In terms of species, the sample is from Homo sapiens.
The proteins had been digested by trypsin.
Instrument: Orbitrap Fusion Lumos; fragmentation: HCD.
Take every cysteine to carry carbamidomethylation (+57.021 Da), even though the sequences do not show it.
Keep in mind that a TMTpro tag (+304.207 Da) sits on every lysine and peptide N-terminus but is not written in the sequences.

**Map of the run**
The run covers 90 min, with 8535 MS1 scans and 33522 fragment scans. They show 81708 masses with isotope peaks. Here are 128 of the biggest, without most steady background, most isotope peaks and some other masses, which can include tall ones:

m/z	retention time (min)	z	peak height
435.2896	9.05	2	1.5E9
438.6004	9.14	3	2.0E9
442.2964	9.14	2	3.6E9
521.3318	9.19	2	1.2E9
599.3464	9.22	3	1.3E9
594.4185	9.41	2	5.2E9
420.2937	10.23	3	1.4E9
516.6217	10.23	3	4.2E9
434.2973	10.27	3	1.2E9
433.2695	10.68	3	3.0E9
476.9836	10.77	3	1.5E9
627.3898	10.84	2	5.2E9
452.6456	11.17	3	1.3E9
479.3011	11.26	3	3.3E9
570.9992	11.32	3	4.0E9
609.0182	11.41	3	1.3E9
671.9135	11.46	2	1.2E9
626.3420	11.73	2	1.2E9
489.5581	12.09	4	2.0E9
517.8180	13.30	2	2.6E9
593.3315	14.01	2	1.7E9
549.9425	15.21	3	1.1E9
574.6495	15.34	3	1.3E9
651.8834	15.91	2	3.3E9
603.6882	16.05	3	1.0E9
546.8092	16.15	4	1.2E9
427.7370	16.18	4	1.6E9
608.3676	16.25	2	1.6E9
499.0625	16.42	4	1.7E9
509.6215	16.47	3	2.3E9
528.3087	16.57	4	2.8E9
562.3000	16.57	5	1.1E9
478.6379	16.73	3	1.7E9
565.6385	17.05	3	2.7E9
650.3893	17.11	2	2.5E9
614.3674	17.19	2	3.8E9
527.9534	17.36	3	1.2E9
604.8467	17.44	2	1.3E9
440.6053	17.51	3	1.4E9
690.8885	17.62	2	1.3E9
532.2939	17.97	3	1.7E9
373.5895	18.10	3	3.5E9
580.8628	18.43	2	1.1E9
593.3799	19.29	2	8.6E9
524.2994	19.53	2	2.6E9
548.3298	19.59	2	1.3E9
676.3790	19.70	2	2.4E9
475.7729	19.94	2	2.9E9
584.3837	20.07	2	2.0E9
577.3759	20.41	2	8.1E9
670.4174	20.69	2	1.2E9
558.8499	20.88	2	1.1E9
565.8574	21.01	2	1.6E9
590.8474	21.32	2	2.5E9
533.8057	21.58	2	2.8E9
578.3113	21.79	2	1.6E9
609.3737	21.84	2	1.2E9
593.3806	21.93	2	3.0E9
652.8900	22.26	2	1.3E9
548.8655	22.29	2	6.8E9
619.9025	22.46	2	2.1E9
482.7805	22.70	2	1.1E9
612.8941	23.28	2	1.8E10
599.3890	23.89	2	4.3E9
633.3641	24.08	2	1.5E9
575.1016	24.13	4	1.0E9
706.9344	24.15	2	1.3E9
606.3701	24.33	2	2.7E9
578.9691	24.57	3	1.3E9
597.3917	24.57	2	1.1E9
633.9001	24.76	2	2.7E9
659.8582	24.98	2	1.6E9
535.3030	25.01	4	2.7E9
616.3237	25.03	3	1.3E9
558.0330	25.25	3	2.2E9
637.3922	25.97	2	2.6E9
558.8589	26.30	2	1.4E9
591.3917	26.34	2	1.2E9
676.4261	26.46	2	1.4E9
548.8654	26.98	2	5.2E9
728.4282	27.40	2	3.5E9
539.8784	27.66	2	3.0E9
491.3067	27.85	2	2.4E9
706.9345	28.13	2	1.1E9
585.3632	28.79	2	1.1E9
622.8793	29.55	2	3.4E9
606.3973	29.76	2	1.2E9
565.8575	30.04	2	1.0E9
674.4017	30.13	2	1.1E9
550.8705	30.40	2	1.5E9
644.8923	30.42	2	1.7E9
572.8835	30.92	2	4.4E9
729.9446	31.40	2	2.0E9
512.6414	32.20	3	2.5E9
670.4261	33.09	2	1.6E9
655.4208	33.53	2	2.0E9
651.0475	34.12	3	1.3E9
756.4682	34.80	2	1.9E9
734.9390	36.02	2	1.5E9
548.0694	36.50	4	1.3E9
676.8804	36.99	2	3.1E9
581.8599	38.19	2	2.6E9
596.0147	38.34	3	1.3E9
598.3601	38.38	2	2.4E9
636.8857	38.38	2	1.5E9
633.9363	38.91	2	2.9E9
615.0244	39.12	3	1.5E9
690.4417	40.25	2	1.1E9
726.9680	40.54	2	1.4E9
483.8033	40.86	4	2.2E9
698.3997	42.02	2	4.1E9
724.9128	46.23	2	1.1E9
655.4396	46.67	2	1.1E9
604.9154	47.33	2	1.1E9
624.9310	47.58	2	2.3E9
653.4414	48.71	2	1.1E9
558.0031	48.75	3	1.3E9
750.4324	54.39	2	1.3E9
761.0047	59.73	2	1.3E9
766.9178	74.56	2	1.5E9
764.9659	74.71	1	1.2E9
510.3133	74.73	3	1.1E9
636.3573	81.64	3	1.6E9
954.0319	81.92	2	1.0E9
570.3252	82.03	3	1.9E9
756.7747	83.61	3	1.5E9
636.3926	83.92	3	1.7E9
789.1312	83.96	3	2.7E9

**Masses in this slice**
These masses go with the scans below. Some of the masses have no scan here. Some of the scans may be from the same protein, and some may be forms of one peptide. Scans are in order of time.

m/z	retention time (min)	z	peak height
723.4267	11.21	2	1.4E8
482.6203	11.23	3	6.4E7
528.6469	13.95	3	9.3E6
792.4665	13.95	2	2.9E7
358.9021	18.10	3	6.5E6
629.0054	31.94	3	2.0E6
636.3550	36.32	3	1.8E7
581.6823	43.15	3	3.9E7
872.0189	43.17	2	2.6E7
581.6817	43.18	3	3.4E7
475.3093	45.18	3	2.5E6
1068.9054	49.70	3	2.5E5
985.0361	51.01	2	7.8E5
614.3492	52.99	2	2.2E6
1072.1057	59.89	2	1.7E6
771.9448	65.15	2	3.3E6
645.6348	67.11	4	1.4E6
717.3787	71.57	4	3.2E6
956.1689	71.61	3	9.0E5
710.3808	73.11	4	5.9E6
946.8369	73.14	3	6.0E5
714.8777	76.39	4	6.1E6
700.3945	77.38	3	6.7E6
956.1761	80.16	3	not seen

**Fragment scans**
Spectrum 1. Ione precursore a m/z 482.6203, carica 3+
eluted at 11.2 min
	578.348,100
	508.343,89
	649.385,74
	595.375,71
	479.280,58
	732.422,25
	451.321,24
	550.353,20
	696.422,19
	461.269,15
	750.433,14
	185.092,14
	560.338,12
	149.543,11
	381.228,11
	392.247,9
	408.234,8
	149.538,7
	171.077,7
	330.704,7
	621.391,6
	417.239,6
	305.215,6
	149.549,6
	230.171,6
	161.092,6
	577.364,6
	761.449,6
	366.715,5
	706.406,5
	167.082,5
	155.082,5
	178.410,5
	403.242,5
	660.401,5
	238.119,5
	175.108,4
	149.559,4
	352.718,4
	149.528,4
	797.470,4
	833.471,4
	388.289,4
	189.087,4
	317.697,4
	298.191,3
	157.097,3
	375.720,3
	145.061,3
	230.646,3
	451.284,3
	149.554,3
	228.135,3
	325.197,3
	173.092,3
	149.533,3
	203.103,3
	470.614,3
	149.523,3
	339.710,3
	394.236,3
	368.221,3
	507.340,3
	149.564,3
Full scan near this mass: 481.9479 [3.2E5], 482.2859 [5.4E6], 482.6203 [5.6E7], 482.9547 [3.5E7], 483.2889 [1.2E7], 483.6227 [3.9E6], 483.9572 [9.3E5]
Call: SSVATTSGK [near certain, 99%]
From: Ubiquitin-associated protein 2-like (UBAP2L, Q14157)
Marked peaks:
	578.348,100 (b3)
	508.343,89 (y2)
	649.385,74 (b4)
	595.375,71 (y3)
	479.280,58 (b2)
	732.422,25 (b5-H2O)
	451.321,24 (y1)
	550.353,20 (a3)
	696.422,19 (y4)
	461.269,15 (b2-H2O)
	750.433,14 (b5)
	185.092,14 (TT-H2O internal)
	560.338,12 (b3-H2O)
	149.543,11 (?)
	381.228,11 (?)
	392.247,9 (b1)
	408.234,8 (?)
	149.538,7 (?)
	171.077,7 (TS-H2O internal)
	330.704,7 (?)
	621.391,6 (a4)
	417.239,6 (?)
	305.215,6 (whole tag)
	149.549,6 (?)
	230.171,6 (?)
	161.092,6 (TS-CO internal)
	577.364,6 (y3-H2O)
	761.449,6 (?)
	366.715,5 (?)
	706.406,5 (?)
	167.082,5 (?)
	155.082,5 (AT-H2O internal)
	178.410,5 (?)
	403.242,5 (?)
	660.401,5 (?)
	238.119,5 (?)
	175.108,4 (TT-CO internal)
	149.559,4 (?)
	352.718,4 (?)
	149.528,4 (?)
	797.470,4 (y5)
	833.471,4 (b6-H2O)
	388.289,4 (?)
	189.087,4 (TS internal)
	317.697,4 (?)
	298.191,3 (y3²⁺)
	157.097,3 (?)
	375.720,3 (?)
	145.061,3 (SG internal)
	230.646,3 (?)
	451.284,3 (a2)
	149.554,3 (?)
	228.135,3 (?)
	325.197,3 (?)
	173.092,3 (AT internal)
	149.533,3 (?)
	203.103,3 (TT internal)
	470.614,3 (?)
	149.523,3 (?)
	339.710,3 (y4-H2O²⁺)
	394.236,3 (?)
	368.221,3 (?)
	507.340,3 (?)
	149.564,3 (?)

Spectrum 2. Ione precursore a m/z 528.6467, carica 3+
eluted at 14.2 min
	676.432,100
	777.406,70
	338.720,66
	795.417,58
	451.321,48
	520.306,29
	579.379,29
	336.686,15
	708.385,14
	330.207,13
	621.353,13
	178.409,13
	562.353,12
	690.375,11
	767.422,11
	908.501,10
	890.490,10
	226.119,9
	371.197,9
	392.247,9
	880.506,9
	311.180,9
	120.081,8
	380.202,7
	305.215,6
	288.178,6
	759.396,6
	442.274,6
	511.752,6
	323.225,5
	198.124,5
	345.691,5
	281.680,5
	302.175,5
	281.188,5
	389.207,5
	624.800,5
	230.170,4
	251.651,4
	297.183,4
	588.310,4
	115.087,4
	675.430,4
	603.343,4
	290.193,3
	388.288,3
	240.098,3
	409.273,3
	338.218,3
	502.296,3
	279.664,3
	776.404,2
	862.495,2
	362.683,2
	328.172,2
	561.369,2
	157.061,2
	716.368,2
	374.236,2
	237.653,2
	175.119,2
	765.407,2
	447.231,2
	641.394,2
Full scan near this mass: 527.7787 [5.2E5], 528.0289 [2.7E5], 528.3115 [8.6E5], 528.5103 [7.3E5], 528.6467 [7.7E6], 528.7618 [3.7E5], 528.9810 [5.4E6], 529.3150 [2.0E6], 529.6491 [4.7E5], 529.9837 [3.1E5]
Call: SQTSSIPQK [near certain, 99%]
From: Ubiquitin-associated protein 2-like (UBAP2L, Q14157)
Marked peaks:
	676.432,100 (y3)
	777.406,70 (b5-H2O)
	338.720,66 (y3²⁺)
	795.417,58 (b5)
	451.321,48 (y1)
	520.306,29 (b2)
	579.379,29 (y2)
	336.686,15 (?)
	708.385,14 (b4)
	330.207,13 (y3-NH3²⁺)
	621.353,13 (b3)
	178.409,13 (?)
	562.353,12 (y2-NH3)
	690.375,11 (b4-H2O)
	767.422,11 (a5)
	908.501,10 (b6)
	890.490,10 (b6-H2O)
	226.119,9 (PQ internal)
	371.197,9 (?)
	392.247,9 (b1)
	880.506,9 (a6)
	311.180,9 (?)
	120.081,8 (?)
	380.202,7 (?)
	305.215,6 (whole tag)
	288.178,6 (?)
	759.396,6 (?)
	442.274,6 (?)
	511.752,6 (?)
	323.225,5 (?)
	198.124,5 (PQ-CO internal)
	345.691,5 (?)
	281.680,5 (y2-NH3²⁺)
	302.175,5 (?)
	281.188,5 (?)
	389.207,5 (?)
	624.800,5 (?)
	230.170,4 (?)
	251.651,4 (?)
	297.183,4 (?)
	588.310,4 (?)
	115.087,4 (?)
	675.430,4 (?)
	603.343,4 (b3-H2O)
	290.193,3 (y2²⁺)
	388.288,3 (?)
	240.098,3 (?)
	409.273,3 (?)
	338.218,3 (?)
	502.296,3 (b2-H2O)
	279.664,3 (?)
	776.404,2 (?)
	862.495,2 (?)
	362.683,2 (?)
	328.172,2 (?)
	561.369,2 (y2-H2O)
	157.061,2 (?)
	716.368,2 (?)
	374.236,2 (?)
	237.653,2 (?)
	175.119,2 (?)
	765.407,2 (?)
	447.231,2 (?)
	641.394,2 (?)

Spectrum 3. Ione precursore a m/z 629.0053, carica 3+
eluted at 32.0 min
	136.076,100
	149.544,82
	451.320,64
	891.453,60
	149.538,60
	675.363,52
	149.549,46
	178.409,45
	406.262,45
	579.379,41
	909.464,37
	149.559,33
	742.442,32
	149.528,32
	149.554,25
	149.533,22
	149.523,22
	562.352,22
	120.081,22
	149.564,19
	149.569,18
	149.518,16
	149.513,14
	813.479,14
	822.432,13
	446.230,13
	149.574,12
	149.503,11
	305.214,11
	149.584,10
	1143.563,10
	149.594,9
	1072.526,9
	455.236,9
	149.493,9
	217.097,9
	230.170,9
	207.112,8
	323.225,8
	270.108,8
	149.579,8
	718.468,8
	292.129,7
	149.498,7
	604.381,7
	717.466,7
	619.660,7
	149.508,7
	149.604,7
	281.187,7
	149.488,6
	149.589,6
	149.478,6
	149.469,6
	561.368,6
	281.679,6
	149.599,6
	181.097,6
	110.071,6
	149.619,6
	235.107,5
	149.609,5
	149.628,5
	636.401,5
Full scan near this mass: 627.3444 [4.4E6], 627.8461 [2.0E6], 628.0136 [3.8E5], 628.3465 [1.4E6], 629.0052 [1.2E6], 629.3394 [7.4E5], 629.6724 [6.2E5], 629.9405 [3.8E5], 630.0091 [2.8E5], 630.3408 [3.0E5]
Call: TPGDFSYAYQK [near certain, 99%]
From: Microtubule-associated protein 1B (MAP1B, P46821)
Marked peaks:
	136.076,100 (imm(Y))
	149.544,82 (?)
	451.320,64 (y1)
	891.453,60 (b6-H2O)
	149.538,60 (?)
	675.363,52 (b4)
	149.549,46 (?)
	178.409,45 (?)
	406.262,45 (b1)
	579.379,41 (y2)
	909.464,37 (b6)
	149.559,33 (?)
	742.442,32 (y3)
	149.528,32 (?)
	149.554,25 (?)
	149.533,22 (?)
	149.523,22 (?)
	562.352,22 (y2-NH3)
	120.081,22 (imm(F))
	149.564,19 (?)
	149.569,18 (?)
	149.518,16 (?)
	149.513,14 (?)
	813.479,14 (y4)
	822.432,13 (b5)
	446.230,13 (?)
	149.574,12 (?)
	149.503,11 (?)
	305.214,11 (whole tag)
	149.584,10 (?)
	1143.563,10 (b8)
	149.594,9 (?)
	1072.526,9 (b7)
	455.236,9 (?)
	149.493,9 (?)
	217.097,9 (FS-H2O internal)
	230.170,9 (?)
	207.112,8 (FS-CO internal)
	323.225,8 (?)
	270.108,8 (PGD internal)
	149.579,8 (?)
	718.468,8 (?)
	292.129,7 (YQ internal)
	149.498,7 (?)
	604.381,7 (?)
	717.466,7 (?)
	619.660,7 (?)
	149.508,7 (?)
	149.604,7 (?)
	281.187,7 (?)
	149.488,6 (?)
	149.589,6 (?)
	149.478,6 (?)
	149.469,6 (?)
	561.368,6 (y2-H2O)
	281.679,6 (y2-NH3²⁺)
	149.599,6 (?)
	181.097,6 (?)
	110.071,6 (?)
	149.619,6 (?)
	235.107,5 (FS internal)
	149.609,5 (?)
	149.628,5 (?)
	636.401,5 (?)

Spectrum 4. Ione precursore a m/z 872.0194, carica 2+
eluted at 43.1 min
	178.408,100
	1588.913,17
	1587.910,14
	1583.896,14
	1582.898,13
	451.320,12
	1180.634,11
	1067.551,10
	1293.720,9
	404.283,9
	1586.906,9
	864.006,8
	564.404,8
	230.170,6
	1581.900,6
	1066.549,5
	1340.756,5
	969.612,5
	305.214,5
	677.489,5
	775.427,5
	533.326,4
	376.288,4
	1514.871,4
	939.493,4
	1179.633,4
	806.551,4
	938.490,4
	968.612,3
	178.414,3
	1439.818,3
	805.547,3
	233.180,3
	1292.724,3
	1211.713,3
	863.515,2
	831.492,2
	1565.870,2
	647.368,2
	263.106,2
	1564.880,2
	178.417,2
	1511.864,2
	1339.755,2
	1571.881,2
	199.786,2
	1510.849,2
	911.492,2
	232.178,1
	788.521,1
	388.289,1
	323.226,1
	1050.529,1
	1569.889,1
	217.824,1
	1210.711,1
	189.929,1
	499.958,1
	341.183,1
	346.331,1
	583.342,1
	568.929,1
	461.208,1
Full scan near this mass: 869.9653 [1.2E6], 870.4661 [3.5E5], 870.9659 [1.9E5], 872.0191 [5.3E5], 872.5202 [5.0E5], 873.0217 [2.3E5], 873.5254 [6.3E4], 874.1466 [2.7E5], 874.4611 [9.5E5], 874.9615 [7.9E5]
Call: VENQYQLLK [near certain, 99%]
From: Inhibitor of nuclear factor kappa-B kinase-interacting protein (IKBIP, Q70UQ0)
Marked peaks:
	178.408,100 (?)
	1588.913,17 (?)
	1587.910,14 (?)
	1583.896,14 (?)
	1582.898,13 (?)
	451.320,12 (y1)
	1180.634,11 (?)
	1067.551,10 (?)
	1293.720,9 (?)
	404.283,9 (b1)
	1586.906,9 (?)
	864.006,8 (?)
	564.404,8 (y2)
	230.170,6 (?)
	1581.900,6 (?)
	1066.549,5 (b6)
	1340.756,5 (?)
	969.612,5 (?)
	305.214,5 (whole tag)
	677.489,5 (y3)
	775.427,5 (b4)
	533.326,4 (b2)
	376.288,4 (a1)
	1514.871,4 (?)
	939.493,4 (b5 13C)
	1179.633,4 (b7)
	806.551,4 (?)
	938.490,4 (b5)
	968.612,3 (y5)
	178.414,3 (?)
	1439.818,3 (?)
	805.547,3 (y4)
	233.180,3 (?)
	1292.724,3 (b8)
	1211.713,3 (?)
	863.515,2 (?)
	831.492,2 (?)
	1565.870,2 (?)
	647.368,2 (b3)
	263.106,2 (?)
	1564.880,2 (?)
	178.417,2 (?)
	1511.864,2 (?)
	1339.755,2 (y8)
	1571.881,2 (?)
	199.786,2 (?)
	1510.849,2 (?)
	911.492,2 (?)
	232.178,1 (?)
	788.521,1 (y4-NH3)
	388.289,1 (?)
	323.226,1 (?)
	1050.529,1 (?)
	1569.889,1 (?)
	217.824,1 (?)
	1210.711,1 (y7)
	189.929,1 (?)
	499.958,1 (?)
	341.183,1 (?)
	346.331,1 (?)
	583.342,1 (?)
	568.929,1 (?)
	461.208,1 (?)

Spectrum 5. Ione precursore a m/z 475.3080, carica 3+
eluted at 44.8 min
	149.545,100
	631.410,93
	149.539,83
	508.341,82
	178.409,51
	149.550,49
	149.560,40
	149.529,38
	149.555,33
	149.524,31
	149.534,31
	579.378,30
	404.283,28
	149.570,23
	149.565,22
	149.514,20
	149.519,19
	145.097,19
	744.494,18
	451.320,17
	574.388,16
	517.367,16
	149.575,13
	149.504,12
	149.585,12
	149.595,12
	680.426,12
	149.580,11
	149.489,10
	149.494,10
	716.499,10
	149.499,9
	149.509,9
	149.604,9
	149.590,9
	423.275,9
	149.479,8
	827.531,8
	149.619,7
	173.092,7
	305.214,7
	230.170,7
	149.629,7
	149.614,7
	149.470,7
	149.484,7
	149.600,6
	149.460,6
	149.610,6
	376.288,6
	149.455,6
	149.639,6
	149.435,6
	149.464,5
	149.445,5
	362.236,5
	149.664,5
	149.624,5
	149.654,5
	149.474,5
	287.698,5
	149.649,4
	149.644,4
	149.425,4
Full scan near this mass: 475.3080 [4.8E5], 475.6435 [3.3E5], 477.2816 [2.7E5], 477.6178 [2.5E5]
Call: VLGGITAGK [near certain, 99%]
From: BLOC-2 complex member HPS6 (HPS6, Q86YV9)
Marked peaks:
	149.545,100 (?)
	631.410,93 (b4)
	149.539,83 (?)
	508.341,82 (y2)
	178.409,51 (?)
	149.550,49 (?)
	149.560,40 (?)
	149.529,38 (?)
	149.555,33 (?)
	149.524,31 (?)
	149.534,31 (?)
	579.378,30 (y3)
	404.283,28 (b1)
	149.570,23 (?)
	149.565,22 (?)
	149.514,20 (?)
	149.519,19 (?)
	145.097,19 (?)
	744.494,18 (b5)
	451.320,17 (y1)
	574.388,16 (b3)
	517.367,16 (b2)
	149.575,13 (?)
	149.504,12 (?)
	149.585,12 (?)
	149.595,12 (?)
	680.426,12 (y4)
	149.580,11 (?)
	149.489,10 (?)
	149.494,10 (?)
	716.499,10 (a5)
	149.499,9 (?)
	149.509,9 (?)
	149.604,9 (?)
	149.590,9 (?)
	423.275,9 (?)
	149.479,8 (?)
	827.531,8 (b6-H2O)
	149.619,7 (?)
	173.092,7 (?)
	305.214,7 (whole tag)
	230.170,7 (?)
	149.629,7 (?)
	149.614,7 (?)
	149.470,7 (?)
	149.484,7 (?)
	149.600,6 (?)
	149.460,6 (?)
	149.610,6 (?)
	376.288,6 (a1)
	149.455,6 (?)
	149.639,6 (?)
	149.435,6 (?)
	149.464,5 (?)
	149.445,5 (?)
	362.236,5 (?)
	149.664,5 (?)
	149.624,5 (?)
	149.654,5 (?)
	149.474,5 (?)
	287.698,5 (?)
	149.649,4 (?)
	149.644,4 (?)
	149.425,4 (?)

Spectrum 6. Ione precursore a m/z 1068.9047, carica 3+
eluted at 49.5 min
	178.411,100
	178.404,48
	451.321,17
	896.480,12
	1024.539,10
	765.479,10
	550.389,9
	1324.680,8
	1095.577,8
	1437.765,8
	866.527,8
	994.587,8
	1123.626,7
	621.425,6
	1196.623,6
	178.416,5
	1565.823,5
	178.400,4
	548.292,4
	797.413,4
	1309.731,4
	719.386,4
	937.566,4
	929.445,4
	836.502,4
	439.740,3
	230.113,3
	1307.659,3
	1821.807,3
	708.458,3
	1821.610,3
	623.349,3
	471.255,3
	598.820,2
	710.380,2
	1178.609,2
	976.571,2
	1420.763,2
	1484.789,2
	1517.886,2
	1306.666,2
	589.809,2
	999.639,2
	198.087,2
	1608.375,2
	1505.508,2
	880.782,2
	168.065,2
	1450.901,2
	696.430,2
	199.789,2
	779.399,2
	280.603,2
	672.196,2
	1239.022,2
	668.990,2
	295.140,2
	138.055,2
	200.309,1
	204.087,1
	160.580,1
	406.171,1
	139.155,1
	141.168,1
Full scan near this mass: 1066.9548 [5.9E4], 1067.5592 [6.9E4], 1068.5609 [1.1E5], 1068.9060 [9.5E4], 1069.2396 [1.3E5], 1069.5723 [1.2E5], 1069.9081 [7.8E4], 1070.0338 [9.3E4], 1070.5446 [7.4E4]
Call: NGFSSVQATQLQTTQSVEGATGSAVK [near certain, 98%]
From: Ubiquitin-associated protein 2-like (UBAP2L, Q14157)
Marked peaks:
	178.411,100 (?)
	178.404,48 (?)
	451.321,17 (y1)
	896.480,12 (b6)
	1024.539,10 (b7)
	765.479,10 (y5)
	550.389,9 (y2)
	1324.680,8 (b10)
	1095.577,8 (b8)
	1437.765,8 (b11)
	866.527,8 (y6)
	994.587,8 (y8)
	1123.626,7 (y9)
	621.425,6 (y3)
	1196.623,6 (b9)
	178.416,5 (?)
	1565.823,5 (b12)
	178.400,4 (?)
	548.292,4 (?)
	797.413,4 (b5)
	1309.731,4 (y11)
	719.386,4 (?)
	937.566,4 (y7)
	929.445,4 (?)
	836.502,4 (?)
	439.740,3 (?)
	230.113,3 (TQ internal)
	1307.659,3 (b10-NH3)
	1821.807,3 (?)
	708.458,3 (y4)
	1821.610,3 (?)
	623.349,3 (b3)
	471.255,3 (TQLQ internal)
	598.820,2 (?)
	710.380,2 (b4)
	1178.609,2 (b9-H2O)
	976.571,2 (y8-H2O)
	1420.763,2 (?)
	1484.789,2 (?)
	1517.886,2 (?)
	1306.666,2 (b10-H2O)
	589.809,2 (?)
	999.639,2 (?)
	198.087,2 (?)
	1608.375,2 (?)
	1505.508,2 (?)
	880.782,2 (?)
	168.065,2 (?)
	1450.901,2 (?)
	696.430,2 (?)
	199.789,2 (?)
	779.399,2 (b5-H2O)
	280.603,2 (?)
	672.196,2 (?)
	1239.022,2 (?)
	668.990,2 (?)
	295.140,2 (?)
	138.055,2 (?)
	200.309,1 (?)
	204.087,1 (?)
	160.580,1 (?)
	406.171,1 (?)
	139.155,1 (?)
	141.168,1 (?)

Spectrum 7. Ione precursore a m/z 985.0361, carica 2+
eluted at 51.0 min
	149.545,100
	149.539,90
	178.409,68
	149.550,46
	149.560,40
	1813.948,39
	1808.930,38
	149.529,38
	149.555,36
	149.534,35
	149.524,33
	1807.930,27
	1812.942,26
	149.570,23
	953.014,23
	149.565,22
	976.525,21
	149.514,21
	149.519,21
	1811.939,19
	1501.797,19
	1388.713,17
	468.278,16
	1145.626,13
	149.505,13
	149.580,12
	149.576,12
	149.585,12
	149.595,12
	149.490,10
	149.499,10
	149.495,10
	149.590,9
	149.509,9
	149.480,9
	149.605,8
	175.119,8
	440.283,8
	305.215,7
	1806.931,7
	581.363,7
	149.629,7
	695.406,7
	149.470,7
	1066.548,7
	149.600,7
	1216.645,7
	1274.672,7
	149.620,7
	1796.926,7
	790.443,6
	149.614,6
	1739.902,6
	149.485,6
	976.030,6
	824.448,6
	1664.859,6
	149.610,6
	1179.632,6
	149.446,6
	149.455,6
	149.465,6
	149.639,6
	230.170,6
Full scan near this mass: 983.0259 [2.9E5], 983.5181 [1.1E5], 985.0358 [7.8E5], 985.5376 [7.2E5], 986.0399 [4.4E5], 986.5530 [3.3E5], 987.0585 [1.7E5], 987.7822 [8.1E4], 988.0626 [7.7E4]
Call: YLNENQLSQLSVTR [very likely, 90%]
From: SCL-interrupting locus protein (STIL, Q15468)
Marked peaks:
	149.545,100 (?)
	149.539,90 (?)
	178.409,68 (?)
	149.550,46 (?)
	149.560,40 (?)
	1813.948,39 (?)
	1808.930,38 (?)
	149.529,38 (?)
	149.555,36 (?)
	149.534,35 (?)
	149.524,33 (?)
	1807.930,27 (?)
	1812.942,26 (?)
	149.570,23 (?)
	953.014,23 (?)
	149.565,22 (?)
	976.525,21 (precursor-NH3²⁺)
	149.514,21 (?)
	149.519,21 (?)
	1811.939,19 (?)
	1501.797,19 (y13)
	1388.713,17 (y12)
	468.278,16 (b1)
	1145.626,13 (y10)
	149.505,13 (?)
	149.580,12 (?)
	149.576,12 (?)
	149.585,12 (?)
	149.595,12 (?)
	149.490,10 (?)
	149.499,10 (?)
	149.495,10 (?)
	149.590,9 (?)
	149.509,9 (?)
	149.480,9 (?)
	149.605,8 (?)
	175.119,8 (y1)
	440.283,8 (a1)
	305.215,7 (whole tag)
	1806.931,7 (?)
	581.363,7 (b2)
	149.629,7 (?)
	695.406,7 (b3)
	149.470,7 (?)
	1066.548,7 (b6)
	149.600,7 (?)
	1216.645,7 (?)
	1274.672,7 (y11)
	149.620,7 (?)
	1796.926,7 (?)
	790.443,6 (y7)
	149.614,6 (?)
	1739.902,6 (?)
	149.485,6 (?)
	976.030,6 (precursor-H2O²⁺)
	824.448,6 (b4)
	1664.859,6 (?)
	149.610,6 (?)
	1179.632,6 (b7)
	149.446,6 (?)
	149.455,6 (?)
	149.465,6 (?)
	149.639,6 (?)
	230.170,6 (?)

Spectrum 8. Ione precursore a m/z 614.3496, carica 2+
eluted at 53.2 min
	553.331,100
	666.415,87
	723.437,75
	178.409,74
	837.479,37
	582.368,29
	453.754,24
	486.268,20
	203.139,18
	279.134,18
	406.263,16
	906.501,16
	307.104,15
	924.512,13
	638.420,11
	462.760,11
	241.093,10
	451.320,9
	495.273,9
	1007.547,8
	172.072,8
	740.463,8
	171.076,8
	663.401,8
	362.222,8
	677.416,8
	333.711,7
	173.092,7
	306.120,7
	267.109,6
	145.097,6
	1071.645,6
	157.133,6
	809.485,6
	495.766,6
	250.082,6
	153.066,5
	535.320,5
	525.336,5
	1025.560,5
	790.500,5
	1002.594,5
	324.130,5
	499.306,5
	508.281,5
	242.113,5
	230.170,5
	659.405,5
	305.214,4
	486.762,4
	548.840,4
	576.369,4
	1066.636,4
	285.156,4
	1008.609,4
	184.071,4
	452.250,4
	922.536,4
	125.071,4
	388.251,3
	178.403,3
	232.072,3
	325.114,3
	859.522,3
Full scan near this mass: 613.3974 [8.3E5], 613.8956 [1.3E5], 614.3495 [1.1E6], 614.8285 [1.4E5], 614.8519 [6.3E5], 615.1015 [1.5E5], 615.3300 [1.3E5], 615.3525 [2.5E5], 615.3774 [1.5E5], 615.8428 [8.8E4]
Call: unidentified

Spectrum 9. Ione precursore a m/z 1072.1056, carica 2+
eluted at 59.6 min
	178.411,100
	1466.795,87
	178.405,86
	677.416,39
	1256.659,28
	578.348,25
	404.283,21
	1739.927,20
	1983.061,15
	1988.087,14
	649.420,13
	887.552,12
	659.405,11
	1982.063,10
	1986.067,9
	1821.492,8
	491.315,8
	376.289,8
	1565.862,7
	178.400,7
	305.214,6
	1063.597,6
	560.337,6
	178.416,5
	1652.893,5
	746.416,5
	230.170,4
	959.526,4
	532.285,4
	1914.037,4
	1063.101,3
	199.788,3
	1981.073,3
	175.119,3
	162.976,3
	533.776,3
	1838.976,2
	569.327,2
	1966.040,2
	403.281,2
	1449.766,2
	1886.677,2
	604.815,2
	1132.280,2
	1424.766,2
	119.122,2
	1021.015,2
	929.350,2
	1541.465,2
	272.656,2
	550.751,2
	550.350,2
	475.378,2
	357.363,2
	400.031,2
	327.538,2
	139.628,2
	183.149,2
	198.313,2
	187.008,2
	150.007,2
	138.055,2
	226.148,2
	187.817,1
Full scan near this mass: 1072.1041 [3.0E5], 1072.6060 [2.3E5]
Call: VSSVPLPAENVTITAGQR [near certain, 99%]
From: Ubiquitin-associated protein 2-like (UBAP2L, Q14157)
Marked peaks:
	178.411,100 (?)
	1466.795,87 (y14)
	178.405,86 (?)
	677.416,39 (b4)
	1256.659,28 (y12)
	578.348,25 (b3)
	404.283,21 (b1)
	1739.927,20 (y17)
	1983.061,15 (?)
	1988.087,14 (?)
	649.420,13 (a4)
	887.552,12 (b6)
	659.405,11 (b4-H2O)
	1982.063,10 (?)
	1986.067,9 (?)
	1821.492,8 (?)
	491.315,8 (b2)
	376.289,8 (a1)
	1565.862,7 (y15)
	178.400,7 (?)
	305.214,6 (whole tag)
	1063.597,6 (precursor-NH3²⁺)
	560.337,6 (b3-H2O)
	178.416,5 (?)
	1652.893,5 (y16)
	746.416,5 (y7)
	230.170,4 (?)
	959.526,4 (y9)
	532.285,4 (y5)
	1914.037,4 (?)
	1063.101,3 (precursor-H2O²⁺)
	199.788,3 (?)
	1981.073,3 (?)
	175.119,3 (y1)
	162.976,3 (?)
	533.776,3 (?)
	1838.976,2 (?)
	569.327,2 (?)
	1966.040,2 (?)
	403.281,2 (?)
	1449.766,2 (y14-NH3)
	1886.677,2 (?)
	604.815,2 (?)
	1132.280,2 (?)
	1424.766,2 (?)
	119.122,2 (?)
	1021.015,2 (?)
	929.350,2 (?)
	1541.465,2 (?)
	272.656,2 (?)
	550.751,2 (?)
	550.350,2 (a3)
	475.378,2 (?)
	357.363,2 (?)
	400.031,2 (?)
	327.538,2 (?)
	139.628,2 (?)
	183.149,2 (?)
	198.313,2 (?)
	187.008,2 (?)
	150.007,2 (?)
	138.055,2 (?)
	226.148,2 (?)
	187.817,1 (?)

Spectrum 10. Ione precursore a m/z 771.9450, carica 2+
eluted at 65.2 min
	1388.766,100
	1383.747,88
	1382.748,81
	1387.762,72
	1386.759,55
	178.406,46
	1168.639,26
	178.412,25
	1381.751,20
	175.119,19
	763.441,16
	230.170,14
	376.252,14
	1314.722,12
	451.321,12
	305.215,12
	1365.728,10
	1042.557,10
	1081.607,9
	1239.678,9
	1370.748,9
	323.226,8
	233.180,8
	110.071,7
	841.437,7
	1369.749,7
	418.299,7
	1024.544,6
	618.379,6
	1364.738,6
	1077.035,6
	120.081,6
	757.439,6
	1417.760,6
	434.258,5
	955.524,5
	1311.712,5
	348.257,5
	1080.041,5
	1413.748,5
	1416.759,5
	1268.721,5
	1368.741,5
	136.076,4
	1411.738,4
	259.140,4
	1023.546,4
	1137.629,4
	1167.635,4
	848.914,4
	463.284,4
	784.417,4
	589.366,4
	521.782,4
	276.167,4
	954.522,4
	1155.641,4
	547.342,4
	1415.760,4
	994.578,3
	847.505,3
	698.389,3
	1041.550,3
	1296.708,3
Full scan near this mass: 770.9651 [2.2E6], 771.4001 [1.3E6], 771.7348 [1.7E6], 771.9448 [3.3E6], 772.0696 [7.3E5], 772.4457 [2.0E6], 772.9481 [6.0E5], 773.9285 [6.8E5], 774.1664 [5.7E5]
Call: ASSFSGISILTR [very likely, 90%]
From: R3H domain-containing protein 2 (R3HDM2, Q9Y2K5)
Marked peaks:
	1388.766,100 (?)
	1383.747,88 (?)
	1382.748,81 (?)
	1387.762,72 (?)
	1386.759,55 (?)
	178.406,46 (?)
	1168.639,26 (?)
	178.412,25 (?)
	1381.751,20 (?)
	175.119,19 (y1)
	763.441,16 (?)
	230.170,14 (?)
	376.252,14 (b1)
	1314.722,12 (?)
	451.321,12 (?)
	305.215,12 (whole tag)
	1365.728,10 (?)
	1042.557,10 (?)
	1081.607,9 (?)
	1239.678,9 (?)
	1370.748,9 (?)
	323.226,8 (?)
	233.180,8 (?)
	110.071,7 (?)
	841.437,7 (b6)
	1369.749,7 (?)
	418.299,7 (?)
	1024.544,6 (?)
	618.379,6 (?)
	1364.738,6 (?)
	1077.035,6 (?)
	120.081,6 (imm(F))
	757.439,6 (?)
	1417.760,6 (?)
	434.258,5 (?)
	955.524,5 (?)
	1311.712,5 (?)
	348.257,5 (a1)
	1080.041,5 (?)
	1413.748,5 (?)
	1416.759,5 (?)
	1268.721,5 (?)
	1368.741,5 (?)
	136.076,4 (?)
	1411.738,4 (?)
	259.140,4 (y2-NH3)
	1023.546,4 (b8-H2O)
	1137.629,4 (?)
	1167.635,4 (y11)
	848.914,4 (?)
	463.284,4 (b2)
	784.417,4 (b5)
	589.366,4 (y5)
	521.782,4 (?)
	276.167,4 (y2)
	954.522,4 (b7)
	1155.641,4 (?)
	547.342,4 (?)
	1415.760,4 (?)
	994.578,3 (?)
	847.505,3 (?)
	698.389,3 (?)
	1041.550,3 (b8)
	1296.708,3 (?)

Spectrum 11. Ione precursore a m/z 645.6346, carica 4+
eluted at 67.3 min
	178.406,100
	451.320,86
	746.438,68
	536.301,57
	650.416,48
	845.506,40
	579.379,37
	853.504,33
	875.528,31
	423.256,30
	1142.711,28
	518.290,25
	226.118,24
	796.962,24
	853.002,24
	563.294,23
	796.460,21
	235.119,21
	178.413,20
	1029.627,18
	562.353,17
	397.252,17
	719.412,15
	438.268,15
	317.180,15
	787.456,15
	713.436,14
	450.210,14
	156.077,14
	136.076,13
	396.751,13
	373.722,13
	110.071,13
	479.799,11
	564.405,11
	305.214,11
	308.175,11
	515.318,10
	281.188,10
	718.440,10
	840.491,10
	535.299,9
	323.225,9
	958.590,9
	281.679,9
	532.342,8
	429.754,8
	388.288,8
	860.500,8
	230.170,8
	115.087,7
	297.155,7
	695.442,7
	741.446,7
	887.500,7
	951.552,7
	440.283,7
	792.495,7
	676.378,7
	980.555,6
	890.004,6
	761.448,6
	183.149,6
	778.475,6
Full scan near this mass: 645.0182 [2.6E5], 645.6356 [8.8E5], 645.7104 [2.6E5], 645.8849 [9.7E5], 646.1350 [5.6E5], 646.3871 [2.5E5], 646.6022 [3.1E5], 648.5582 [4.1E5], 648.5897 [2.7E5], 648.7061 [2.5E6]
Call: SGSPIVLALPHSQLPQAQK [near certain, 99%]
From: Protein lin-54 homolog (LIN54, Q6MZP7)
Marked peaks:
	178.406,100 (?)
	451.320,86 (y1)
	746.438,68 (b5)
	536.301,57 (b3)
	650.416,48 (y3)
	845.506,40 (b6)
	579.379,37 (y2)
	853.504,33 (b14²⁺ 13C)
	875.528,31 (y5)
	423.256,30 (?)
	1142.711,28 (b9)
	518.290,25 (b3-H2O)
	226.118,24 (PQ internal)
	796.962,24 (b13²⁺ 13C)
	853.002,24 (b14²⁺)
	563.294,23 (PHSQL internal)
	796.460,21 (b13²⁺)
	235.119,21 (PH internal)
	178.413,20 (?)
	1029.627,18 (b8)
	562.353,17 (y2-NH3)
	397.252,17 (?)
	719.412,15 (y10²⁺)
	438.268,15 (y5²⁺)
	317.180,15 (?)
	787.456,15 (b13-H2O²⁺)
	713.436,14 (?)
	450.210,14 (PHSQ internal)
	156.077,14 (?)
	136.076,13 (?)
	396.751,13 (?)
	373.722,13 (?)
	110.071,13 (imm(H))
	479.799,11 (?)
	564.405,11 (?)
	305.214,11 (whole tag)
	308.175,11 (?)
	515.318,10 (?)
	281.188,10 (?)
	718.440,10 (a5)
	840.491,10 (?)
	535.299,9 (?)
	323.225,9 (?)
	958.590,9 (b7)
	281.679,9 (y2-NH3²⁺)
	532.342,8 (?)
	429.754,8 (y5-NH3²⁺)
	388.288,8 (?)
	860.500,8 (?)
	230.170,8 (?)
	115.087,7 (?)
	297.155,7 (PQA internal)
	695.442,7 (?)
	741.446,7 (?)
	887.500,7 (?)
	951.552,7 (?)
	440.283,7 (?)
	792.495,7 (?)
	676.378,7 (?)
	980.555,6 (?)
	890.004,6 (?)
	761.448,6 (y4-NH3)
	183.149,6 (?)
	778.475,6 (y4)

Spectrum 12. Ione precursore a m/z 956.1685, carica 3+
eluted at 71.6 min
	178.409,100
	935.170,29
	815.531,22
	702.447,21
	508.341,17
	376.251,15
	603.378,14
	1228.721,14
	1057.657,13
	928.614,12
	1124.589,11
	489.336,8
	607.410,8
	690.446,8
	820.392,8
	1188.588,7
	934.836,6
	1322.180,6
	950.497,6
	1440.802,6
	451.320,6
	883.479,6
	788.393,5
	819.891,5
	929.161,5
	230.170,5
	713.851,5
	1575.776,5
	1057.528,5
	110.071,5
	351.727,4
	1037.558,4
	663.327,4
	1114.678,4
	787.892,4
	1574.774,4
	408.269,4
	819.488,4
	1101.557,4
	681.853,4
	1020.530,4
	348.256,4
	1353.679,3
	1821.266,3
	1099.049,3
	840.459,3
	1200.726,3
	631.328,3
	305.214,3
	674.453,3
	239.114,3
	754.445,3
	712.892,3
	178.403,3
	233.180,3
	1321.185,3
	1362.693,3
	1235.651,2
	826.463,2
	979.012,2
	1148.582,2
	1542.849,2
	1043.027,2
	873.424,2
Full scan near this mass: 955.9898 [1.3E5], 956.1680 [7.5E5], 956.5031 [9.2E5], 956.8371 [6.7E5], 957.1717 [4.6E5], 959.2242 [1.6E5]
Call: AINVLLEGNPDTHSW(+31.99)EM(+15.99)VGK [very likely, 90%]
From: Ubiquitin-associated protein 2-like (UBAP2L, Q14157)
Marked peaks:
	178.409,100 (?)
	935.170,29 (?)
	815.531,22 (b5)
	702.447,21 (b4)
	508.341,17 (y2)
	376.251,15 (b1)
	603.378,14 (b3)
	1228.721,14 (b9)
	1057.657,13 (b7)
	928.614,12 (b6)
	1124.589,11 (y7-CH4SO)
	489.336,8 (b2)
	607.410,8 (y3)
	690.446,8 (y4-CH4SO)
	820.392,8 (y11²⁺ 13C)
	1188.588,7 (y7)
	934.836,6 (precursor-CH4SO³⁺)
	1322.180,6 (?)
	950.497,6 (precursor-NH3³⁺)
	1440.802,6 (b11)
	451.320,6 (y1)
	883.479,6 (y5)
	788.393,5 (y11-CH4SO²⁺ 13C)
	819.891,5 (y11²⁺)
	929.161,5 (?)
	230.170,5 (?)
	713.851,5 (y9²⁺)
	1575.776,5 (y11-CH4SO 13C)
	1057.528,5 (?)
	110.071,5 (imm(H))
	351.727,4 (?)
	1037.558,4 (y6-CH4SO)
	663.327,4 (y8²⁺)
	1114.678,4 (b8)
	787.892,4 (y11-CH4SO²⁺)
	1574.774,4 (y11-CH4SO)
	408.269,4 (?)
	819.488,4 (y5-CH4SO)
	1101.557,4 (y6)
	681.853,4 (y9-CH4SO²⁺)
	1020.530,4 (?)
	348.256,4 (a1)
	1353.679,3 (?)
	1821.266,3 (?)
	1099.049,3 (?)
	840.459,3 (?)
	1200.726,3 (a9)
	631.328,3 (y8-CH4SO²⁺)
	305.214,3 (whole tag)
	674.453,3 (a4)
	239.114,3 (TH internal)
	754.445,3 (y4)
	712.892,3 (?)
	178.403,3 (?)
	233.180,3 (?)
	1321.185,3 (?)
	1362.693,3 (y9-CH4SO)
	1235.651,2 (?)
	826.463,2 (?)
	979.012,2 (?)
	1148.582,2 (?)
	1542.849,2 (?)
	1043.027,2 (?)
	873.424,2 (?)

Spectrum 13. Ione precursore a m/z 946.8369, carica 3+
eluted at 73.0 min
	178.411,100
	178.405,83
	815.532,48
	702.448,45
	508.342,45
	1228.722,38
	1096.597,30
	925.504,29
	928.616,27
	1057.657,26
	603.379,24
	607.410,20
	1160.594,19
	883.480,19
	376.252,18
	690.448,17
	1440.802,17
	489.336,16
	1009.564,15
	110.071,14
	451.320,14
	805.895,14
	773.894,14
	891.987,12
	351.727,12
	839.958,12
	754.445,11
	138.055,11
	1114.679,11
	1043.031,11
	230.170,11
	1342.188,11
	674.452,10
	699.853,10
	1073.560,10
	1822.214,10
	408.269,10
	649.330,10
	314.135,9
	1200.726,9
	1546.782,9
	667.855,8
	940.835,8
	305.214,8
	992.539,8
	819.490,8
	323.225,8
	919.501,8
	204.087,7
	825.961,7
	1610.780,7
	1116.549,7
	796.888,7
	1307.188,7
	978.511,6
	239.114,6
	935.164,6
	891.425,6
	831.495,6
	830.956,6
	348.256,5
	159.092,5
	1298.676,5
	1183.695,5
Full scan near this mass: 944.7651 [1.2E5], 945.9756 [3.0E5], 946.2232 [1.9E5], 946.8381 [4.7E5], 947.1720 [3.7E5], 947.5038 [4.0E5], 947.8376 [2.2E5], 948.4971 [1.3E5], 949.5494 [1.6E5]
Against scan 12, the neutral mass is about 27.99 Da lighter. Shared peaks include that scan's b8, b9, b11, y1, y2, y3, y4 and y5. Shifted by that mass, divided by the ion's charge: that scan's y6 to 1073.560, y7 to 1160.594, y8²⁺ to 649.330, y9²⁺ to 699.853, y11²⁺ to 805.895.
Call: AINVLLEGNPDTHSW(+3.99)EM(+15.99)VGK [very likely, 90%]
From: Ubiquitin-associated protein 2-like (UBAP2L, Q14157)
Marked peaks:
	178.411,100 (?)
	178.405,83 (?)
	815.532,48 (b5)
	702.448,45 (b4)
	508.342,45 (y2)
	1228.722,38 (b9)
	1096.597,30 (y7-CH4SO)
	925.504,29 (precursor-CH4SO³⁺)
	928.616,27 (b6)
	1057.657,26 (b7)
	603.379,24 (b3)
	607.410,20 (y3)
	1160.594,19 (y7)
	883.480,19 (y5)
	376.252,18 (b1)
	690.448,17 (y4-CH4SO)
	1440.802,17 (b11)
	489.336,16 (b2)
	1009.564,15 (y6-CH4SO)
	110.071,14 (imm(H))
	451.320,14 (y1)
	805.895,14 (y11²⁺)
	773.894,14 (y11-CH4SO²⁺)
	891.987,12 (?)
	351.727,12 (?)
	839.958,12 (b13²⁺)
	754.445,11 (y4)
	138.055,11 (?)
	1114.679,11 (b8)
	1043.031,11 (b16²⁺)
	230.170,11 (?)
	1342.188,11 (?)
	674.452,10 (a4)
	699.853,10 (y9²⁺)
	1073.560,10 (y6)
	1822.214,10 (?)
	408.269,10 (?)
	649.330,10 (y8²⁺)
	314.135,9 (PDT internal)
	1200.726,9 (a9)
	1546.782,9 (y11-CH4SO)
	667.855,8 (y9-CH4SO²⁺)
	940.835,8 (precursor-H2O³⁺)
	305.214,8 (whole tag)
	992.539,8 (?)
	819.490,8 (y5-CH4SO)
	323.225,8 (?)
	919.501,8 (?)
	204.087,7 (?)
	825.961,7 (?)
	1610.780,7 (y11)
	1116.549,7 (b17²⁺)
	796.888,7 (y11-H2O²⁺)
	1307.188,7 (?)
	978.511,6 (b15²⁺)
	239.114,6 (TH internal)
	935.164,6 (?)
	891.425,6 (y13²⁺)
	831.495,6 (?)
	830.956,6 (b13-H2O²⁺)
	348.256,5 (a1)
	159.092,5 (imm(W))
	1298.676,5 (?)
	1183.695,5 (?)

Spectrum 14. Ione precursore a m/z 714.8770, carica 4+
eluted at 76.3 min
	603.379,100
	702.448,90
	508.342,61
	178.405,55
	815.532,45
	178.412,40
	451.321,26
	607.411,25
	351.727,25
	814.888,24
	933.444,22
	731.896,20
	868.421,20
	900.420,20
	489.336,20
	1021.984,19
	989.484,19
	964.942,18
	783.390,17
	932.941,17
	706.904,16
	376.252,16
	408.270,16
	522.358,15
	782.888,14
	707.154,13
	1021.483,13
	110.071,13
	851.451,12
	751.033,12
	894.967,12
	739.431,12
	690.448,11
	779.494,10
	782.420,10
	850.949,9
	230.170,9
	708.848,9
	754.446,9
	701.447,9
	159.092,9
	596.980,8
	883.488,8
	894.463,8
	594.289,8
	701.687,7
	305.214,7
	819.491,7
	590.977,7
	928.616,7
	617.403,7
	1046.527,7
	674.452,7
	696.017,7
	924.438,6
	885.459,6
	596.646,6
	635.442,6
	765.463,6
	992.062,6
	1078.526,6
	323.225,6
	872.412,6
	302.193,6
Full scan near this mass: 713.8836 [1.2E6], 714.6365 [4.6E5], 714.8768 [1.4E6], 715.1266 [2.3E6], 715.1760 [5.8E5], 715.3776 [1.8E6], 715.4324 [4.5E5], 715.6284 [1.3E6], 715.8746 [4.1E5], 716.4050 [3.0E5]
Compared with scan 12, the neutral mass is about 10.00 Da lighter. Shared peaks include that scan's b4, b5, b6, y1, y2, y3, y4 and y5. Moved by the same mass, divided by the ion's charge: scan 12's y11²⁺ to 814.888.
Call: AINVLLEGNPDTHSWEM(+15.99)VGK + a sodium ion in place of a proton (+21.982 Da) (site open) [very likely, 90%]
From: Ubiquitin-associated protein 2-like (UBAP2L, Q14157)
Marked peaks:
	603.379,100 (b3)
	702.448,90 (b4)
	508.342,61 (y2)
	178.405,55 (?)
	815.532,45 (b5)
	178.412,40 (?)
	451.321,26 (y1)
	607.411,25 (y3)
	351.727,25 (?)
	814.888,24 (y11²⁺)
	933.444,22 (y14-CH4SO²⁺ 13C)
	731.896,20 (?)
	868.421,20 (y13-CH4SO²⁺)
	900.420,20 (y13²⁺)
	489.336,20 (b2)
	1021.984,19 (y15²⁺ 13C)
	989.484,19 (y15-CH4SO²⁺)
	964.942,18 (y14²⁺)
	783.390,17 (y11-CH4SO²⁺ 13C)
	932.941,17 (y14-CH4SO²⁺)
	706.904,16 (?)
	376.252,16 (b1)
	408.270,16 (?)
	522.358,15 (?)
	782.888,14 (y11-CH4SO²⁺)
	707.154,13 (?)
	1021.483,13 (y15²⁺)
	110.071,13 (imm(H))
	851.451,12 (b13²⁺ 13C)
	751.033,12 (?)
	894.967,12 (b14²⁺ 13C)
	739.431,12 (?)
	690.448,11 (y4-CH4SO)
	779.494,10 (?)
	782.420,10 (?)
	850.949,9 (b13²⁺)
	230.170,9 (?)
	708.848,9 (?)
	754.446,9 (y4)
	701.447,9 (?)
	159.092,9 (imm(W))
	596.980,8 (?)
	883.488,8 (y5)
	894.463,8 (b14²⁺)
	594.289,8 (?)
	701.687,7 (?)
	305.214,7 (whole tag)
	819.491,7 (y5-CH4SO)
	590.977,7 (?)
	928.616,7 (b6)
	617.403,7 (?)
	1046.527,7 (?)
	674.452,7 (a4)
	696.017,7 (?)
	924.438,6 (?)
	885.459,6 (b14-H2O²⁺)
	596.646,6 (?)
	635.442,6 (?)
	765.463,6 (?)
	992.062,6 (?)
	1078.526,6 (?)
	323.225,6 (?)
	872.412,6 (?)
	302.193,6 (?)

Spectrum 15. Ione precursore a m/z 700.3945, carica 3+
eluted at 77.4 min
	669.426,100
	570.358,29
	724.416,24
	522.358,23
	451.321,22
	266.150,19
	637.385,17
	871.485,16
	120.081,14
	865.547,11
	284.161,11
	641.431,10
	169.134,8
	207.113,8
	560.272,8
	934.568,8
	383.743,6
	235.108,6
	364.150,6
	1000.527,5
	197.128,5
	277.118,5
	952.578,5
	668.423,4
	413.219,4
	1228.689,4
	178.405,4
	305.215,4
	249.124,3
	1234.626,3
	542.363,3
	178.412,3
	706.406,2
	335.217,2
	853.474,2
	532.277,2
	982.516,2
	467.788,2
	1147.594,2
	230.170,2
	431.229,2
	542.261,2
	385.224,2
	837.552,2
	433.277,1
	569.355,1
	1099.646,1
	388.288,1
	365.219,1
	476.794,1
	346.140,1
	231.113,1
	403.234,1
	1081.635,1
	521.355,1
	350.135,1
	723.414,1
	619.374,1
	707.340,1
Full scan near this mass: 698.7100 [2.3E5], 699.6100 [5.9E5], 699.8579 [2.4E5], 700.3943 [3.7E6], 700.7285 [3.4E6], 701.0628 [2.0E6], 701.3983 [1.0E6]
Call: PPAVPVSFEFSDAK [near certain, 99%]
From: Microtubule-associated protein 1B (MAP1B, P46821)
Marked peaks:
	669.426,100 (b4)
	570.358,29 (b3)
	724.416,24 (y4)
	522.358,23 (y2)
	451.321,22 (y1)
	266.150,19 (PVS-H2O internal)
	637.385,17 (y3)
	871.485,16 (y5)
	120.081,14 (imm(F))
	865.547,11 (b6)
	284.161,11 (PVS internal)
	641.431,10 (a4)
	169.134,8 (VP-CO internal)
	207.113,8 (SF-CO internal)
	560.272,8 (PVSFE internal)
	934.568,8 (b7-H2O)
	383.743,6 (?)
	235.108,6 (SF internal)
	364.150,6 (SFE internal)
	1000.527,5 (y6)
	197.128,5 (VP internal)
	277.118,5 (FE internal)
	952.578,5 (b7)
	668.423,4 (?)
	413.219,4 (?)
	1228.689,4 (b9)
	178.405,4 (?)
	305.215,4 (whole tag)
	249.124,3 (FE-CO internal)
	1234.626,3 (y8)
	542.363,3 (a3)
	178.412,3 (?)
	706.406,2 (y4-H2O)
	335.217,2 (?)
	853.474,2 (y5-H2O)
	532.277,2 (?)
	982.516,2 (y6-H2O)
	467.788,2 (?)
	1147.594,2 (y7)
	230.170,2 (?)
	431.229,2 (PVSF internal)
	542.261,2 (?)
	385.224,2 (?)
	837.552,2 (a6)
	433.277,1 (?)
	569.355,1 (?)
	1099.646,1 (b8)
	388.288,1 (?)
	365.219,1 (PAVP internal)
	476.794,1 (?)
	346.140,1 (SFE-H2O internal)
	231.113,1 (?)
	403.234,1 (?)
	1081.635,1 (b8-H2O)
	521.355,1 (?)
	350.135,1 (FSD internal)
	723.414,1 (?)
	619.374,1 (y3-H2O)
	707.340,1 (PVSFEF internal)

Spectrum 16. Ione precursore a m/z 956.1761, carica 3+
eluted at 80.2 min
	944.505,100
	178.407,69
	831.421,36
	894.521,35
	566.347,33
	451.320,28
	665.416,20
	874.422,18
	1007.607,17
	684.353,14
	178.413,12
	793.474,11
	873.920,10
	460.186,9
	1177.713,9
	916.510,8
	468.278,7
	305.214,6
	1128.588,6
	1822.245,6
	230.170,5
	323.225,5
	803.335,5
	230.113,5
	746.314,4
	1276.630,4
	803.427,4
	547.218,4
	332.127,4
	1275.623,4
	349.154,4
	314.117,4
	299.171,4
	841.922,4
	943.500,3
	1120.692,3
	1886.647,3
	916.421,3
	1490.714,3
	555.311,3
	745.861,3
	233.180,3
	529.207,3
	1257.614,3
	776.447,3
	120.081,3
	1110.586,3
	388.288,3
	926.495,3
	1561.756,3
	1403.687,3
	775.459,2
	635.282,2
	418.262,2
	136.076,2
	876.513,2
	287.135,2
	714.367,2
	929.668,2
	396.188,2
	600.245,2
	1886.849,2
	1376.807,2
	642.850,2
Call: YSEFLPSM(+15.99)QSAQGLITQVDK [near certain, 99%]
From: Centromere/kinetochore protein zw10 homolog (ZW10, O43264)
Marked peaks:
	944.505,100 (b5)
	178.407,69 (?)
	831.421,36 (b4)
	894.521,35 (y5)
	566.347,33 (y2)
	451.320,28 (y1)
	665.416,20 (y3)
	874.422,18 (?)
	1007.607,17 (y6)
	684.353,14 (b3)
	178.413,12 (?)
	793.474,11 (y4)
	873.920,10 (?)
	460.186,9 (PSM(+15.99)Q internal)
	1177.713,9 (y8)
	916.510,8 (a5)
	468.278,7 (b1)
	305.214,6 (whole tag)
	1128.588,6 (b7)
	1822.245,6 (?)
	230.170,5 (?)
	323.225,5 (?)
	803.335,5 (?)
	230.113,5 (TQ internal)
	746.314,4 (?)
	1276.630,4 (b8 13C)
	803.427,4 (a4)
	547.218,4 (PSM(+15.99)QS internal)
	332.127,4 (PSM(+15.99) internal)
	1275.623,4 (b8)
	349.154,4 (?)
	314.117,4 (PSM(+15.99)-H2O internal)
	299.171,4 (QGL internal)
	841.922,4 (?)
	943.500,3 (?)
	1120.692,3 (y7)
	1886.647,3 (?)
	916.421,3 (?)
	1490.714,3 (b10)
	555.311,3 (b2)
	745.861,3 (?)
	233.180,3 (?)
	529.207,3 (?)
	1257.614,3 (b8-H2O)
	776.447,3 (y4-NH3)
	120.081,3 (imm(F))
	1110.586,3 (b7-H2O)
	388.288,3 (?)
	926.495,3 (b5-H2O)
	1561.756,3 (b11)
	1403.687,3 (b9)
	775.459,2 (y4-H2O)
	635.282,2 (?)
	418.262,2 (?)
	136.076,2 (imm(Y))
	876.513,2 (y5-H2O)
	287.135,2 (QSA internal)
	714.367,2 (?)
	929.668,2 (?)
	396.188,2 (?)
	600.245,2 (?)
	1886.849,2 (?)
	1376.807,2 (y10)
	642.850,2 (?)

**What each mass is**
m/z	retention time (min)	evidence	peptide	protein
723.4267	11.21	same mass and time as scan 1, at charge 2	SSVATTSGK	UBAP2L
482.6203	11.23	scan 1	SSVATTSGK	UBAP2L
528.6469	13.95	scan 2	SQTSSIPQK	UBAP2L
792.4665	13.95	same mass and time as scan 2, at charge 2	SQTSSIPQK	UBAP2L
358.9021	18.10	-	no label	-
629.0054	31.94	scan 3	TPGDFSYAYQK	MAP1B
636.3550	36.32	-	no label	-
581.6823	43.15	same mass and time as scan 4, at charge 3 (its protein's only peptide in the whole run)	VENQYQLLK	IKBIP (rests on one peptide)
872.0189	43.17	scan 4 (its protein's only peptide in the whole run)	VENQYQLLK	IKBIP (rests on one peptide)
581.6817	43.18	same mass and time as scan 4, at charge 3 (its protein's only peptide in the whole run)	VENQYQLLK	IKBIP (rests on one peptide)
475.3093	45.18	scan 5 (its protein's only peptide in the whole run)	VLGGITAGK	HPS6 (rests on one peptide)
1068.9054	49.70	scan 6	NGFSSVQATQLQTTQSVEGATGSAVK	UBAP2L
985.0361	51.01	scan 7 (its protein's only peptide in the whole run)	YLNENQLSQLSVTR	STIL (rests on one peptide)
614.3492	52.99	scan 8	no label	-
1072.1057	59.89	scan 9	VSSVPLPAENVTITAGQR	UBAP2L
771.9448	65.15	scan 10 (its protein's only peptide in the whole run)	ASSFSGISILTR	R3HDM2 (rests on one peptide)
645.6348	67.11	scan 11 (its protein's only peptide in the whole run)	SGSPIVLALPHSQLPQAQK	LIN54 (rests on one peptide)
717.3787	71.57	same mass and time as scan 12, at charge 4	AINVLLEGNPDTHSW(+31.99)EM(+15.99)VGK	UBAP2L
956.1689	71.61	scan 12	AINVLLEGNPDTHSW(+31.99)EM(+15.99)VGK	UBAP2L
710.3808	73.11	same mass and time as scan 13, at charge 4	AINVLLEGNPDTHSW(+3.99)EM(+15.99)VGK	UBAP2L
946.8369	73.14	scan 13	AINVLLEGNPDTHSW(+3.99)EM(+15.99)VGK	UBAP2L
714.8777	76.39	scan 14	AINVLLEGNPDTHSWEM(+15.99)VGK plus a sodium ion in place of a proton (+21.982 Da), site not determined	UBAP2L
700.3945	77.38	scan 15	PPAVPVSFEFSDAK	MAP1B
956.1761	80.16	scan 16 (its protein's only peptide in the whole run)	YSEFLPSM(+15.99)QSAQGLITQVDK	ZW10 (rests on one peptide)

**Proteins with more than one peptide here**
- Scans 1, 2, 6, 9, 12, 13 and 14: 5 peptides of Ubiquitin-associated protein 2-like (UBAP2L, Q14157). These scans cover residues 82-101, 264-281, 619-644, 778-786 and 1063-1071 of its 1087 residues.
- Scans 3 and 15: 2 peptides of Microtubule-associated protein 1B (MAP1B, P46821). These scans cover residues 1356-1369 and 1864-1874 of its 2468 residues.